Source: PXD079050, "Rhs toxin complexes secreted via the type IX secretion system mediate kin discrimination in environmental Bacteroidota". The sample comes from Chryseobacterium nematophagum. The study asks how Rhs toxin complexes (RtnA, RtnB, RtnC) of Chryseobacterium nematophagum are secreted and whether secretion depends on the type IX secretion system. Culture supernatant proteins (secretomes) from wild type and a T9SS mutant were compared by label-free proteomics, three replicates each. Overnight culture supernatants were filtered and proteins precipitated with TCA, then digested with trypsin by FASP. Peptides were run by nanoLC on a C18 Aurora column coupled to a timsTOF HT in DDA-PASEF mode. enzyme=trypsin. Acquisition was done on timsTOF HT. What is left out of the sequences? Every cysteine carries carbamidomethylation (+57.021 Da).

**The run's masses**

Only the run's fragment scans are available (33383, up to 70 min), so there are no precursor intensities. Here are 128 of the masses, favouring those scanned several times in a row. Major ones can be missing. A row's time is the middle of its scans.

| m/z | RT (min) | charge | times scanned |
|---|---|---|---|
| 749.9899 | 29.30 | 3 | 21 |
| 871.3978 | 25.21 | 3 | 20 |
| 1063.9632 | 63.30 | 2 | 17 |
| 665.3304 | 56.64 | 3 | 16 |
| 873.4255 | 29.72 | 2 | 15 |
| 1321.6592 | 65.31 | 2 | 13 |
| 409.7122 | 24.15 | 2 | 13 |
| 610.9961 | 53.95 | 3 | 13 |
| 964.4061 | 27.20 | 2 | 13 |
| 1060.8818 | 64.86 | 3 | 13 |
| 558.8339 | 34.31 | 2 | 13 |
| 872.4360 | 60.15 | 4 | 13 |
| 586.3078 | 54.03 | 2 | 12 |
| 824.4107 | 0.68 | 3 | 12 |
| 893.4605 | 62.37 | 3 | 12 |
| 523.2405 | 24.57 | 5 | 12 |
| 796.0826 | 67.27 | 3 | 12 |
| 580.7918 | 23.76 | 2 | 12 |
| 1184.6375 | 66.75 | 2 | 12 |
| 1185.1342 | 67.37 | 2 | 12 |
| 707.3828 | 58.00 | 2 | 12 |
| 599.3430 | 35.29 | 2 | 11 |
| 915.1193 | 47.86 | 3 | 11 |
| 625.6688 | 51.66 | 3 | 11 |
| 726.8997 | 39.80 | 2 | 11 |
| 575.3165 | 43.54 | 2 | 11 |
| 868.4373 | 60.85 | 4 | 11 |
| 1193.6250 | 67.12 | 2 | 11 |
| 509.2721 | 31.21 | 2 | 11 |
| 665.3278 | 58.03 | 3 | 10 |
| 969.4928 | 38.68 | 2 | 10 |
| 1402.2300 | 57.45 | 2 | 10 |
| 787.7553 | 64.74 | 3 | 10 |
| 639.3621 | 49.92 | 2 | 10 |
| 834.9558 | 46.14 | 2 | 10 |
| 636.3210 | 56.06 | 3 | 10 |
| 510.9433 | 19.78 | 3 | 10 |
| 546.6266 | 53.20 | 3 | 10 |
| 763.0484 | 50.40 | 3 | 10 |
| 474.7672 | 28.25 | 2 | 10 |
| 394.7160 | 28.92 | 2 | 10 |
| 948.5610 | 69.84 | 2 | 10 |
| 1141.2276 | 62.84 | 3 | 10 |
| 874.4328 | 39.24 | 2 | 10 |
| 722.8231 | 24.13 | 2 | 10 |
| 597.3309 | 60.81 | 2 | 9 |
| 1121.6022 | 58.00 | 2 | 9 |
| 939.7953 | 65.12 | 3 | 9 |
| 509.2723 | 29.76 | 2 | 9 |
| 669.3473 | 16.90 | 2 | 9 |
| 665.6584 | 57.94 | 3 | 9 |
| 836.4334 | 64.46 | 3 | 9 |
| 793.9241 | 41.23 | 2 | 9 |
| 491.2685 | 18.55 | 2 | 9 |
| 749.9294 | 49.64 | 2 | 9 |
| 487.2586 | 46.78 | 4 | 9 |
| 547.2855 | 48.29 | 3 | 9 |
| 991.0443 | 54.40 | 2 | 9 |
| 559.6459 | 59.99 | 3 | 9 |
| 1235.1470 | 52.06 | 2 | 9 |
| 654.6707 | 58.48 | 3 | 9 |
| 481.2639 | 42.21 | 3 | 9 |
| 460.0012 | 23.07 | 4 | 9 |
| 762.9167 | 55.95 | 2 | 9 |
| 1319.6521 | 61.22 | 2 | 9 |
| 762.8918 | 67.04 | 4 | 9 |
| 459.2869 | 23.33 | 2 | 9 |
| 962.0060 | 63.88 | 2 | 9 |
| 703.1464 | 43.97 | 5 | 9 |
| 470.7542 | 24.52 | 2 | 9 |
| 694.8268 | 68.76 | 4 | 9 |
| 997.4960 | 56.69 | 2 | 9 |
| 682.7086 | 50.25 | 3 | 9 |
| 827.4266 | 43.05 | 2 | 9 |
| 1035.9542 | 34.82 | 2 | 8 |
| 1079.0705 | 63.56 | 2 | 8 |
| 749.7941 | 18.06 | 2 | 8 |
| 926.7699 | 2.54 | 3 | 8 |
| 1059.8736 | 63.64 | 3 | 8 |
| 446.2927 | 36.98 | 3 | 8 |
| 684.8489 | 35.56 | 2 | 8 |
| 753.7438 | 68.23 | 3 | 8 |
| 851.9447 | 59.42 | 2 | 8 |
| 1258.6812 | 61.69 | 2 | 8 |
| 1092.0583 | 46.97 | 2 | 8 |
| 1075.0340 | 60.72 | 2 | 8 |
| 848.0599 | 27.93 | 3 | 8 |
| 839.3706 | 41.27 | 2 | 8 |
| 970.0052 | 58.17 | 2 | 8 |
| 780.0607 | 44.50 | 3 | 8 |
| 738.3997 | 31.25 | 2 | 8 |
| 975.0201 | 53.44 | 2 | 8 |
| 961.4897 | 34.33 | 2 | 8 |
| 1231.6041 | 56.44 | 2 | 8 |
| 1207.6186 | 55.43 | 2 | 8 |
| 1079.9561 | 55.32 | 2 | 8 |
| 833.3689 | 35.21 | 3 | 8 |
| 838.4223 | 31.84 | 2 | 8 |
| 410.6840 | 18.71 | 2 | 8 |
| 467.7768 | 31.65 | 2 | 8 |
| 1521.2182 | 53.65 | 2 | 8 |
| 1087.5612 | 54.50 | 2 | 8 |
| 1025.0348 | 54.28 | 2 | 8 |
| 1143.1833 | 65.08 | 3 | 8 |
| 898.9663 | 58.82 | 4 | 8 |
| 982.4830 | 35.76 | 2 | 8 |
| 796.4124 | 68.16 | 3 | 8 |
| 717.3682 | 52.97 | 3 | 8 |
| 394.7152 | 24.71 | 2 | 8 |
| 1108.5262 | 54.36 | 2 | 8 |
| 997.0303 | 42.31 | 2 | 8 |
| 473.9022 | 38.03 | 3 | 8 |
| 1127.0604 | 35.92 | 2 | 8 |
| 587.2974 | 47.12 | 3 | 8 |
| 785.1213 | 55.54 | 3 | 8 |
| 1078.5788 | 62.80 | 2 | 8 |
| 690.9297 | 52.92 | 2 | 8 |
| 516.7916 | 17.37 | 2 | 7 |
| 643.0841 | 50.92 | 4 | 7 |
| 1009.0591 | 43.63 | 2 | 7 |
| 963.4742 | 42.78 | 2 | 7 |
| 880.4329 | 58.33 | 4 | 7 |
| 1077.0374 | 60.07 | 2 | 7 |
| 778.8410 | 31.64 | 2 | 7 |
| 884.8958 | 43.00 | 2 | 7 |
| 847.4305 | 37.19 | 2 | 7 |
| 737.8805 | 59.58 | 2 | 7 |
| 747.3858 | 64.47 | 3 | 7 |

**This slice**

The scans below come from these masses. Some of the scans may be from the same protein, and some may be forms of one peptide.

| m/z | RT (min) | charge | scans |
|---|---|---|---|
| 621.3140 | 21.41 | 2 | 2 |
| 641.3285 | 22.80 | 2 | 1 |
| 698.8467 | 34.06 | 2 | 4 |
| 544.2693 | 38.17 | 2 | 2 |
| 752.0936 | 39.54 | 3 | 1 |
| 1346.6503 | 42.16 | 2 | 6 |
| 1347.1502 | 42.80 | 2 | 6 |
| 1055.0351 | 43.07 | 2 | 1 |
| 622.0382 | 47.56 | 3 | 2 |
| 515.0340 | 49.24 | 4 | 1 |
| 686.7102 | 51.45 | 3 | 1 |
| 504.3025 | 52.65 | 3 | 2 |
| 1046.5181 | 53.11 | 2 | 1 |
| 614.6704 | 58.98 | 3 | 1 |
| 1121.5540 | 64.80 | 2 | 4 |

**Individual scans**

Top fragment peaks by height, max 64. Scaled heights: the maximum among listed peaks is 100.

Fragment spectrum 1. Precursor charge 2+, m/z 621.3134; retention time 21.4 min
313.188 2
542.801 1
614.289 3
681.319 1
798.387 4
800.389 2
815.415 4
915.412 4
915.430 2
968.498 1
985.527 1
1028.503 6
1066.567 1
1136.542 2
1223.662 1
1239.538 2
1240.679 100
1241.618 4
Shortlist: {"NVIDSVHESGGK": "90%"}
Protein: 12-oxophytodienoate reductase (D1632_08470, A0A3M7LA77)
Interpreted peaks:
| m/z | ion |
|---|---|
| 614.29 | y6 |
| 800.39 | y8 |
| 915.41 | y9 |
| 1028.50 | y10 |
| 1241.62 | parent |

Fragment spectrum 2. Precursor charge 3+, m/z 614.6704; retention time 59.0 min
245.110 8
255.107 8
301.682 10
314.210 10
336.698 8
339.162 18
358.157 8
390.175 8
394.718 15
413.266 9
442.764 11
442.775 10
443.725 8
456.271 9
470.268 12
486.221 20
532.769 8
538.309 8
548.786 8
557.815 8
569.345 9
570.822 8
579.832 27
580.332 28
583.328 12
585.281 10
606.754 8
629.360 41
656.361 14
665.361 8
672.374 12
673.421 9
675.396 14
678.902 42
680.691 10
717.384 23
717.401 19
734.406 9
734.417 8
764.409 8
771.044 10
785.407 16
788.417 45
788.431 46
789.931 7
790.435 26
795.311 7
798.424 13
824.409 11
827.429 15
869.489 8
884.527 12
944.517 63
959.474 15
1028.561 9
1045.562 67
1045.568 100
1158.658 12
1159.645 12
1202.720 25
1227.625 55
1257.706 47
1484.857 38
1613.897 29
Shortlist: {"DIEQVVITGVADIAKDR": "99%"}
Protein: TonB-dependent receptor (D1632_03275, A0A3M7LE47)
Interpreted peaks:
| m/z | ion |
|---|---|
| 301.68 | y5^2 |
| 717.38 | y6 |
| 788.43 | y7 |
| 394.72 | y7^2 |
| 944.52 | y9 |
| 1045.56 | y10 |
| 1158.66 | y11 |
| 579.83 | y11^2 |
| 1257.71 | y12 |
| 629.36 | y12^2 |
| 678.90 | y13^2 |
| 1484.86 | y14 |
| 1613.90 | y15 |
| 358.16 | b3 |
| 486.22 | b4 |
| 585.28 | b5 |
| 869.49 | y8-H2O |
| 570.82 | y11-H2O^2 |
| 734.42 | y14-NH3^2 |
| 314.21 | internal VIT |
| 580.33 | y11^2 iso1 |

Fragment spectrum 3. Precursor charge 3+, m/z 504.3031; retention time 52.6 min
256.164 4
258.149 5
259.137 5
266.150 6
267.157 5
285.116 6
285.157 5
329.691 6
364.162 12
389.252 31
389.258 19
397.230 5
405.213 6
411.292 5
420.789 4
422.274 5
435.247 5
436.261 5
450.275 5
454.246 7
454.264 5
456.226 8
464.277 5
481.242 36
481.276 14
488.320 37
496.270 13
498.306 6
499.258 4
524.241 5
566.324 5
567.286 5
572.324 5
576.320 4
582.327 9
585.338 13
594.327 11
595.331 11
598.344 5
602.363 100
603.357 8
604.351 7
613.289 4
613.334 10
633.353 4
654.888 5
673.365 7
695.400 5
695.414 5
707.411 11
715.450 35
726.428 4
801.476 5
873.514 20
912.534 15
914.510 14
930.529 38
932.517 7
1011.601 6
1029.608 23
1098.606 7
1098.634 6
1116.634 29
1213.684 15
Shortlist: {"LAIPSVGGTINVLTR": "99%"}
Protein: TonB-dependent receptor (D1632_03275, A0A3M7LE47)
Interpreted peaks:
| m/z | ion |
|---|---|
| 389.25 | y3 |
| 488.32 | y4 |
| 602.36 | y5 |
| 715.45 | y6 |
| 873.51 | y8 |
| 930.53 | y9 |
| 1029.61 | y10 |
| 1116.63 | y11 |
| 1213.68 | y12 |
| 695.41 | b8 |
| 259.14 | y2-NH3 |
| 585.34 | y5-NH3 |
| 912.53 | y9-H2O |
| 1011.60 | y10-H2O |
| 1098.63 | y11-H2O |
| 598.34 | y12-H2O^2 |
| 654.89 | y13-H2O^2 |
| 498.31 | parent-H2O^3 |

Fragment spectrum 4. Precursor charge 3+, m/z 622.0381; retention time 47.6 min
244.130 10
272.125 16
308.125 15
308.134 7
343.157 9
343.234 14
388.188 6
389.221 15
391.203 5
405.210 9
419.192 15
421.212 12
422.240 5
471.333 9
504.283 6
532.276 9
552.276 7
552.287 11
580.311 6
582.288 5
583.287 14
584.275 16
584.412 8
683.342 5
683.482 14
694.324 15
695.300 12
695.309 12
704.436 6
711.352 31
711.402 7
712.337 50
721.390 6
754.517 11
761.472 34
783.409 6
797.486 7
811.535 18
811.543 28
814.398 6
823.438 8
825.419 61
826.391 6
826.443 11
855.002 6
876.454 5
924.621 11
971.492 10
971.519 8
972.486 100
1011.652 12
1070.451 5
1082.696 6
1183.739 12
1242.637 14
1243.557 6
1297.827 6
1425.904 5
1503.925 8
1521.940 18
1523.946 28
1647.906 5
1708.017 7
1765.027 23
Shortlist: {"VGDAPQLTASLGAVLKPVK": "99%"}
Protein: TonB-dependent receptor (D1632_03275, A0A3M7LE47)
Interpreted peaks:
| m/z | ion |
|---|---|
| 343.23 | y3 |
| 471.33 | y4 |
| 584.41 | y5 |
| 683.48 | y6 |
| 754.52 | y7 |
| 811.54 | y8 |
| 924.62 | y9 |
| 1011.65 | y10 |
| 1082.70 | y11 |
| 1183.74 | y12 |
| 1521.94 | y15 |
| 761.47 | y15^2 |
| 1708.02 | y17 |
| 1765.03 | y18 |
| 272.13 | b3 |
| 343.16 | b4 |
| 704.44 | y14-NH3^2 |
| 1503.93 | y15-H2O |
| 244.13 | a3 |

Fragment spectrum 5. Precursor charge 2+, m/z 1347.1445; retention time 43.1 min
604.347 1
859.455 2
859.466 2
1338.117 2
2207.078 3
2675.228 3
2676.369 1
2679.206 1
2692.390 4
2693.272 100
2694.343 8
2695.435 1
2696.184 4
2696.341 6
Shortlist: {"GDANQPNGYIATSTQDTVPSANPFVK isolated at M+1": "20%", "GDANQ[Deamidated]PNGYIATSTQDTVPSANPFVK": "15%", "GDAN[Deamidated]QPNGYIATSTQDTVPSANPFVK": "10%", "GDANQPN[Deamidated]GYIATSTQDTVPSANPFVK": "10%"}
Protein: TonB-dependent receptor (D1632_03275, A0A3M7LE47), if the peptide is right
Interpreted peaks, assuming the first:
| m/z | ion |
|---|---|
| 604.35 | y5 |
| 859.47 | y8 |
| 2207.08 | y21 |
| 1338.12 | parent-NH3^2 |

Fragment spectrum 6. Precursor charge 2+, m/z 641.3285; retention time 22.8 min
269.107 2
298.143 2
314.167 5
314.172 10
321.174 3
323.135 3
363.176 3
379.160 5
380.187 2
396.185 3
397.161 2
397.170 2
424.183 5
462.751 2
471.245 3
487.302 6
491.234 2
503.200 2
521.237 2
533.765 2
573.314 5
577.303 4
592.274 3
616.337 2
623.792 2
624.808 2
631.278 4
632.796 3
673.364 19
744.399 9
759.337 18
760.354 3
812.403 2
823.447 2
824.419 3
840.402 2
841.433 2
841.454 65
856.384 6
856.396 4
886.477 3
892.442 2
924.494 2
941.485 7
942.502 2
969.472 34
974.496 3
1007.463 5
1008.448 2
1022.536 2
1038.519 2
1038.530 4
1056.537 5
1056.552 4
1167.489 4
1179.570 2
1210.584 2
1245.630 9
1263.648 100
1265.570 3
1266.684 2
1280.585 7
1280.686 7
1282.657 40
Shortlist: {"QPNTPAGEVVNR": "99%"}
Protein: TonB-dependent receptor (D1632_03275, A0A3M7LE47)
Interpreted peaks:
| m/z | ion |
|---|---|
| 487.30 | y4 |
| 616.34 | y5 |
| 673.36 | y6 |
| 744.40 | y7 |
| 841.45 | y8 |
| 942.50 | y9 |
| 1056.54 | y10 |
| 577.30 | y11^2 |
| 823.45 | y8-H2O |
| 824.42 | y8-NH3 |
| 924.49 | y9-H2O |
| 462.75 | y9-H2O^2 |
| 1038.53 | y10-H2O |
| 323.14 | b3-NH3 |
| 424.18 | b4-NH3 |
| 521.24 | b5-NH3 |
| 592.27 | b6-NH3 |

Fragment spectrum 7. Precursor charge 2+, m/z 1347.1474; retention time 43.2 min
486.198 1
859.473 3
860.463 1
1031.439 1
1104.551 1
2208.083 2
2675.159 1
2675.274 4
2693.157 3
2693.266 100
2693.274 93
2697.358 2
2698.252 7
Shortlist: {"GDANQPN[Deamidated]GYIATSTQDTVPSANPFVK": "50%"}
Protein: TonB-dependent receptor (D1632_03275, A0A3M7LE47), if the peptide is right
Interpreted peaks:
| m/z | ion |
|---|---|
| 859.47 | y8 |
| 2208.08 | y21 |
| 1104.55 | y21^2 |
| 486.20 | b5 |
| 1031.44 | b10 |
| 2693.27 | parent |

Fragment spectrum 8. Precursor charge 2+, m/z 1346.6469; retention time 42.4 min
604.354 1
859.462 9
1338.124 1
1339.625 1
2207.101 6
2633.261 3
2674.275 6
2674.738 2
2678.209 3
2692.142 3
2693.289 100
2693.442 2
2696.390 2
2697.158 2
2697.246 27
Shortlist: {"GDANQPNGYIATSTQDTVPSANPFVK": "60%"}
Protein: TonB-dependent receptor (D1632_03275, A0A3M7LE47), if the peptide is right
Interpreted peaks:
| m/z | ion |
|---|---|
| 604.35 | y5 |
| 859.46 | y8 |
| 2207.10 | y21 |
| 1338.12 | parent-NH3^2 |

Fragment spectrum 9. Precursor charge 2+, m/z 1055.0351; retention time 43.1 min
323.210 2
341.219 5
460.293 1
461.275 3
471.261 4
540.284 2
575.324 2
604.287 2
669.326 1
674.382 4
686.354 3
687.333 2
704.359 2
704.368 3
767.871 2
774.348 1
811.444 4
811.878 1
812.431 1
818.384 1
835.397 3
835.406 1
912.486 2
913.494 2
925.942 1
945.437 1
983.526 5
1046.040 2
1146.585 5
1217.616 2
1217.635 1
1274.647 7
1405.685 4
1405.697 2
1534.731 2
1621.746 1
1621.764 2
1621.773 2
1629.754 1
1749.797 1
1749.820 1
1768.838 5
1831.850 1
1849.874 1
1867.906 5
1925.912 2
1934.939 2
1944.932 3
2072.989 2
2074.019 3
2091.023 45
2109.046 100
Shortlist: {"QLVFSEMGAYATHNVSNIK": "99%"}
Protein: Uncharacterized protein (D1632_15940, A0A3M7LA08)
Interpreted peaks:
| m/z | ion |
|---|---|
| 461.28 | y4 |
| 674.38 | y6 |
| 811.44 | y7 |
| 912.49 | y8 |
| 983.53 | y9 |
| 1146.59 | y10 |
| 1217.64 | y11 |
| 1274.65 | y12 |
| 1405.69 | y13 |
| 1534.73 | y14 |
| 767.87 | y14^2 |
| 1621.76 | y15 |
| 1768.84 | y16 |
| 1867.91 | y17 |
| 341.22 | b3 |
| 575.32 | b5 |
| 704.36 | b6 |
| 835.41 | b7 |
| 1849.87 | b17 |
| 925.94 | y17-NH3^2 |
| 323.21 | b3-H2O |
| 471.26 | b4-NH3 |
| 686.35 | b6-H2O |
| 687.33 | b6-NH3 |
| 818.38 | b7-NH3 |
| 945.44 | b9-H2O |
| 1831.85 | b17-H2O |
| 1944.93 | b18-H2O |
| 2109.05 | parent |

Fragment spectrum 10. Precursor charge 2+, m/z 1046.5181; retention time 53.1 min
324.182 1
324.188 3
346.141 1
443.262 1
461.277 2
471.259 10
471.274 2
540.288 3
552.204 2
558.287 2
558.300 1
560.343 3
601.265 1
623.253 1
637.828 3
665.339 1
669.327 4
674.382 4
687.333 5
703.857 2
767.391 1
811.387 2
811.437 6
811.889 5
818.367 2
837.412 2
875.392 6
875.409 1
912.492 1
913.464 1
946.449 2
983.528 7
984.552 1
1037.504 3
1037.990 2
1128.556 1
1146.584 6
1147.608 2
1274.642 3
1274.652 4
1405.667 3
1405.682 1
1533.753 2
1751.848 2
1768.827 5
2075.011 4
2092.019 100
Compared with scan 9, the neutral mass is about 17.03 Da lighter. Recurring here: scan 9's y6, y7, y8, y9, y10, y12, y13 and y16. Shifted by that mass: that scan's b3 to 324.19, b5 to 558.29, b6 to 687.33, b7 to 818.37.
Shortlist: {"[Gln->pyro-Glu]-QLVFSEMGAYATHNVSNIK": "99%"}
Protein: Uncharacterized protein (D1632_15940, A0A3M7LA08)
Interpreted peaks:
| m/z | ion |
|---|---|
| 461.28 | y4 |
| 560.34 | y5 |
| 674.38 | y6 |
| 811.44 | y7 |
| 912.49 | y8 |
| 983.53 | y9 |
| 1146.58 | y10 |
| 1274.65 | y12 |
| 637.83 | y12^2 |
| 1405.68 | y13 |
| 811.39 | y15^2 |
| 1768.83 | y16 |
| 324.19 | b3 |
| 471.26 | b4 |
| 558.29 | b5 |
| 687.33 | b6 |
| 818.37 | b7 |
| 875.39 | b8 |
| 946.45 | b9 |
| 443.26 | y4-H2O |
| 540.29 | b5-H2O |
| 669.33 | b6-H2O |
| 1037.50 | parent-H2O^2 |
| 1037.99 | parent-NH3^2 |
| 2092.02 | parent |

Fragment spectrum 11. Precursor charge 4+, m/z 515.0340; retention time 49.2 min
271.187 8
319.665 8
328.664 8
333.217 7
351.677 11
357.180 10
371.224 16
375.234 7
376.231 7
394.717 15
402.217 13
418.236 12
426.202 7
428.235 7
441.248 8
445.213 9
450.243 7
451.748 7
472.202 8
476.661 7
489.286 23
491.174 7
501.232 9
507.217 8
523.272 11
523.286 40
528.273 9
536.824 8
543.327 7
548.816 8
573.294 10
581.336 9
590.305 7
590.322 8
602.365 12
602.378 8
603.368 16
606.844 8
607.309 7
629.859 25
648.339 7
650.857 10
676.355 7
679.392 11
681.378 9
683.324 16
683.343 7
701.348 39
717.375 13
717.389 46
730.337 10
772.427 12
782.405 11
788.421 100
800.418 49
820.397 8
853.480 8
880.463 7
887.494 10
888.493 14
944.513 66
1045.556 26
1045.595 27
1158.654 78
Compared with scan 2, the neutral mass is about 215.12 Da heavier. Shared peaks include scan 2's y6, y7, y7^2, y9, y10 and y11. Moved by the same mass: that scan's b4 to 701.35 (b6 here).
Shortlist: {"SKDIEQVVITGVADIAKDR": "99%"}
Protein: TonB-dependent receptor (D1632_03275, A0A3M7LE47)
Interpreted peaks:
| m/z | ion |
|---|---|
| 418.24 | y3 |
| 489.29 | y4 |
| 602.37 | y5 |
| 717.39 | y6 |
| 788.42 | y7 |
| 394.72 | y7^2 |
| 887.49 | y8 |
| 944.51 | y9 |
| 1045.56 | y10 |
| 523.29 | y10^2 |
| 1158.65 | y11 |
| 573.29 | b5 |
| 701.35 | b6 |
| 800.42 | b7 |
| 450.24 | b8^2 |
| 683.34 | b6-H2O |
| 782.41 | b7-H2O |
| 441.25 | b8-H2O^2 |

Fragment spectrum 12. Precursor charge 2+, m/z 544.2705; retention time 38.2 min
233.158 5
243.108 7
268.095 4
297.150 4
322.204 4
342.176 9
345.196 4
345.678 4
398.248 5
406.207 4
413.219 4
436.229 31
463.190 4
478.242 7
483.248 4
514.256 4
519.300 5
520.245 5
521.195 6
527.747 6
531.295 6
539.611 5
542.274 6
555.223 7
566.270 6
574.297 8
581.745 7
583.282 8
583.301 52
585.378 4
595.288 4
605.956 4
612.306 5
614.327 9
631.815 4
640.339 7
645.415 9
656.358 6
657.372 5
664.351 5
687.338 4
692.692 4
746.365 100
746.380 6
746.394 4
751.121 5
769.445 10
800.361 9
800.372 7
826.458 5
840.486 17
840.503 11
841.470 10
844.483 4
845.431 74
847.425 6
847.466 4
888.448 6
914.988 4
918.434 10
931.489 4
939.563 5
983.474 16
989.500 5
Shortlist: {"NQVYFGFGR": "99%"}
Protein: TonB-dependent receptor (D1632_03275, A0A3M7LE47)
Interpreted peaks:
| m/z | ion |
|---|---|
| 436.23 | y4 |
| 583.30 | y5 |
| 746.37 | y6 |
| 845.43 | y7 |
| 243.11 | b2 |
| 342.18 | b3 |
| 566.27 | y5-NH3 |

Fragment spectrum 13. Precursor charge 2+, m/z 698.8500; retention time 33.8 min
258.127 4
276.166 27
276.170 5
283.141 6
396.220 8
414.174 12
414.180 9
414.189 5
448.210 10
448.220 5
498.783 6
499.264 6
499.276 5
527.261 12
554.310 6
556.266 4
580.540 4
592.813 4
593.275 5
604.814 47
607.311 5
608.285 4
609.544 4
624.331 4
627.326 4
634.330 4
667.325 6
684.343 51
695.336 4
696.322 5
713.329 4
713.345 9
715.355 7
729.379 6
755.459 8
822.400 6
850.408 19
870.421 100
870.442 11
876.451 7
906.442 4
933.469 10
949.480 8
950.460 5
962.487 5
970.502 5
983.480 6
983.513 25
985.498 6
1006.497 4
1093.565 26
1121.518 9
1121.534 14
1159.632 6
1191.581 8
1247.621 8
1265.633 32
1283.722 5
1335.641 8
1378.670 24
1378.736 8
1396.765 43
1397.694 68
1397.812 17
Shortlist: {"MGPQIWHVGDTR": "99%"}
Protein: 12-oxophytodienoate reductase (D1632_08470, A0A3M7LA77)
Interpreted peaks:
| m/z | ion |
|---|---|
| 276.17 | y2 |
| 448.22 | y4 |
| 684.34 | y6 |
| 870.42 | y7 |
| 983.51 | y8 |
| 604.81 | y10^2 |
| 1265.63 | y11 |
| 414.18 | b4 |
| 527.26 | b5 |
| 713.35 | b6 |
| 850.41 | b7 |
| 949.48 | b8 |
| 1006.50 | b9 |
| 1121.52 | b10 |
| 667.33 | y6-NH3 |
| 1093.57 | y9-H2O |
| 1191.58 | y10-NH3 |
| 1247.62 | y11-H2O |
| 695.34 | b6-H2O |
| 696.32 | b6-NH3 |
| 258.13 | a3 |
| 283.14 | internal GPQ |

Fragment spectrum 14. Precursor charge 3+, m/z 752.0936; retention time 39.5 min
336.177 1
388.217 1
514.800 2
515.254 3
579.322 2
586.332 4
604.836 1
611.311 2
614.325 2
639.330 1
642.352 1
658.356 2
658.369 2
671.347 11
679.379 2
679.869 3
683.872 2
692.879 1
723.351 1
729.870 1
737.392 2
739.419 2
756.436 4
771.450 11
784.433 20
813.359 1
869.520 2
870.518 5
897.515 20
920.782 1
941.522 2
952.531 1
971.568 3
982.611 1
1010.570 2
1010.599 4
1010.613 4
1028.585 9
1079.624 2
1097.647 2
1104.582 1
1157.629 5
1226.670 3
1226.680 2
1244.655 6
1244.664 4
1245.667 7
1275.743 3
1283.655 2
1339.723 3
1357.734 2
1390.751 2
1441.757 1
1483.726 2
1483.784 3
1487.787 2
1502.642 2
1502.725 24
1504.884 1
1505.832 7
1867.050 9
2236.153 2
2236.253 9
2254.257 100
Shortlist: {"RAASEVGLILSEGTVINRPGSK": "99%"}
Protein: 12-oxophytodienoate reductase (D1632_08470, A0A3M7LA77)
Interpreted peaks:
| m/z | ion |
|---|---|
| 388.22 | y4 |
| 658.37 | y6 |
| 771.45 | y7 |
| 870.52 | y8 |
| 971.57 | y9 |
| 1028.59 | y10 |
| 514.80 | y10^2 |
| 1157.63 | y11 |
| 579.32 | y11^2 |
| 1244.66 | y12 |
| 1357.73 | y13 |
| 679.38 | y13^2 |
| 515.25 | b5 |
| 614.33 | b6 |
| 671.35 | b7 |
| 336.18 | b7^2 |
| 784.43 | b8 |
| 897.52 | b9 |
| 1010.60 | b10 |
| 1097.65 | b11 |
| 1226.67 | b12 |
| 642.35 | b13^2 |
| 692.88 | b14^2 |
| 1483.78 | b15 |
| 1867.05 | b18 |
| 1010.57 | y10-H2O |
| 1339.72 | y13-H2O |
| 1079.62 | b11-H2O |
| 604.84 | b12-H2O^2 |
| 683.87 | b14-H2O^2 |
| 586.33 | a6 |
| 756.44 | a8 |
| 869.52 | a9 |
| 982.61 | a10 |
| 2254.26 | parent |
| 1245.67 | y12 iso1 |

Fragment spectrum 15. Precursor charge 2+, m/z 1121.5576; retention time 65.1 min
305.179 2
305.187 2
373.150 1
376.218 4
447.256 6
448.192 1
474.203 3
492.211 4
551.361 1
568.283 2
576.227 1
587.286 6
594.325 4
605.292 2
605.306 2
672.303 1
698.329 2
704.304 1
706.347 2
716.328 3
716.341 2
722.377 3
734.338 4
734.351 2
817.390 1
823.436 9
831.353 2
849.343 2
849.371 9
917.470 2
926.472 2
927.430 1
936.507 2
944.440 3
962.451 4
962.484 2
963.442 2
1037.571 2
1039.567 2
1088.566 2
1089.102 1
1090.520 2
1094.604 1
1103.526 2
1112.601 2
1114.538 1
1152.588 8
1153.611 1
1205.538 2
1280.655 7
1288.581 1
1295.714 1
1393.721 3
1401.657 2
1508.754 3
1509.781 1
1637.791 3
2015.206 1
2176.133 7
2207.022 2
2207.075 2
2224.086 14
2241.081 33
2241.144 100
Shortlist: {"ASTMTLEDIQDTITQFAASAK": "99%"}
Protein: 12-oxophytodienoate reductase (D1632_08470, A0A3M7LA77)
Interpreted peaks:
| m/z | ion |
|---|---|
| 305.18 | y3 |
| 376.22 | y4 |
| 447.26 | y5 |
| 594.33 | y6 |
| 722.38 | y7 |
| 823.44 | y8 |
| 936.51 | y9 |
| 1037.57 | y10 |
| 1152.59 | y11 |
| 1280.66 | y12 |
| 1393.72 | y13 |
| 1508.75 | y14 |
| 1637.79 | y15 |
| 926.47 | y17^2 |
| 492.21 | b5 |
| 605.29 | b6 |
| 734.34 | b7 |
| 849.37 | b8 |
| 962.45 | b9 |
| 1090.52 | b10 |
| 1205.54 | b11 |
| 568.28 | y11-NH3^2 |
| 917.47 | y17-H2O^2 |
| 373.15 | b4-H2O |
| 474.20 | b5-H2O |
| 587.29 | b6-H2O |
| 716.33 | b7-H2O |
| 831.35 | b8-H2O |
| 944.44 | b9-H2O |
| 1288.58 | b12-H2O |
| 1401.66 | b13-H2O |
| 706.35 | a7 |

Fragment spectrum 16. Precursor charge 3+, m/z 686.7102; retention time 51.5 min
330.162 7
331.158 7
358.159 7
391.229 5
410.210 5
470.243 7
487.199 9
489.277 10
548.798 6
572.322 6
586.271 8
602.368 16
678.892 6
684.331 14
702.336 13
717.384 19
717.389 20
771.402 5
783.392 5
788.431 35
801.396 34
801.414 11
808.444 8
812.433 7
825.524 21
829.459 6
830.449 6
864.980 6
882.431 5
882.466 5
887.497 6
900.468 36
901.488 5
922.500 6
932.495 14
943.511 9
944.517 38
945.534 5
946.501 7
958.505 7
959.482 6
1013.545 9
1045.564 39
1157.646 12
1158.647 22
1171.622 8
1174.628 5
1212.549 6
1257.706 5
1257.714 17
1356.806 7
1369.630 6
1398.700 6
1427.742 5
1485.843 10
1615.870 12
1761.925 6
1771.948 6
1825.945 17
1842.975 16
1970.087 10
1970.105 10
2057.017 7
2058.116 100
Relative to scan 11, the neutral mass is about 1.00 Da heavier. Recurring here: that scan's y4, y5, y6, y7, y8, y9, y10 and y11. Moved by the same mass: that scan's b6 to 702.34.
Shortlist: {"SKDIEQ[Deamidated]VVITGVADIAKDR": "98%"}
Protein: TonB-dependent receptor (D1632_03275, A0A3M7LE47)
Interpreted peaks:
| m/z | ion |
|---|---|
| 489.28 | y4 |
| 602.37 | y5 |
| 717.39 | y6 |
| 788.43 | y7 |
| 887.50 | y8 |
| 944.52 | y9 |
| 1045.56 | y10 |
| 1158.65 | y11 |
| 1257.71 | y12 |
| 1356.81 | y13 |
| 678.89 | y13^2 |
| 1485.84 | y14 |
| 1842.98 | y17 |
| 331.16 | b3 |
| 702.34 | b6 |
| 801.40 | b7 |
| 900.47 | b8 |
| 1013.55 | b9 |
| 1171.62 | b11 |
| 771.40 | y7-NH3 |
| 1825.95 | y17-NH3 |
| 684.33 | b6-H2O |
| 783.39 | b7-H2O |
| 882.47 | b8-H2O |
| 548.80 | b10-H2O^2 |
| 812.43 | b16-NH3^2 |
| 2058.12 | parent |
| 358.16 | internal DIE |

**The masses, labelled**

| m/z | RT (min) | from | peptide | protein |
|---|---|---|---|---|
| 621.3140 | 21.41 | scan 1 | NVIDSVHESGGK | 12-oxophytodienoate reductase (A0A3M7LA77) |
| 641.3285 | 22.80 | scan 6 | QPNTPAGEVVNR | TonB-dependent receptor (A0A3M7LE47) |
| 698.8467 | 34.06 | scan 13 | MGPQIWHVGDTR | 12-oxophytodienoate reductase (A0A3M7LA77) |
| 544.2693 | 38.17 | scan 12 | NQVYFGFGR | TonB-dependent receptor (A0A3M7LE47) |
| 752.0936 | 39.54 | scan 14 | RAASEVGLILSEGTVINRPGSK | 12-oxophytodienoate reductase (A0A3M7LA77) |
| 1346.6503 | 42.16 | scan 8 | GDANQPNGYIATSTQDTVPSANPFVK (uncertain) | TonB-dependent receptor (A0A3M7LE47), if the peptide is right |
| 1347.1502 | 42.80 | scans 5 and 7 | GDANQPN[Deamidated]GYIATSTQDTVPSANPFVK (uncertain) | TonB-dependent receptor (A0A3M7LE47), if the peptide is right |
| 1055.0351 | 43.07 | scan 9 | QLVFSEMGAYATHNVSNIK | Uncharacterized protein (A0A3M7LA08) |
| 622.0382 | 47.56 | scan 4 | VGDAPQLTASLGAVLKPVK | TonB-dependent receptor (A0A3M7LE47) |
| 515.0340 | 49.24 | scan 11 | SKDIEQVVITGVADIAKDR | TonB-dependent receptor (A0A3M7LE47) |
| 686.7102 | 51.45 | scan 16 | SKDIEQ[Deamidated]VVITGVADIAKDR | TonB-dependent receptor (A0A3M7LE47) |
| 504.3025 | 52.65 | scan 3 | LAIPSVGGTINVLTR | TonB-dependent receptor (A0A3M7LE47) |
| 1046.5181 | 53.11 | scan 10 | [Gln->pyro-Glu]-QLVFSEMGAYATHNVSNIK | Uncharacterized protein (A0A3M7LA08) |
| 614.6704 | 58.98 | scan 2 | DIEQVVITGVADIAKDR | TonB-dependent receptor (A0A3M7LE47) |
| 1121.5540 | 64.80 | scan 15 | ASTMTLEDIQDTITQFAASAK | 12-oxophytodienoate reductase (A0A3M7LA77) |

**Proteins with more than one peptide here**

- Scans 1, 13, 14 and 15: 4 peptides of 12-oxophytodienoate reductase (D1632_08470, A0A3M7LA77). These scans cover residues 47-68, 87-110 and 123-143 of its 354 residues.
- Scans 2, 3, 4, 6, 11, 12 and 16: 6 peptides of TonB-dependent receptor (D1632_03275, A0A3M7LE47). These scans cover residues 34-52, 152-166, 536-547, 727-745 and 849-857 of its 867 residues. Scans 5, 7 and 8 may belong here too.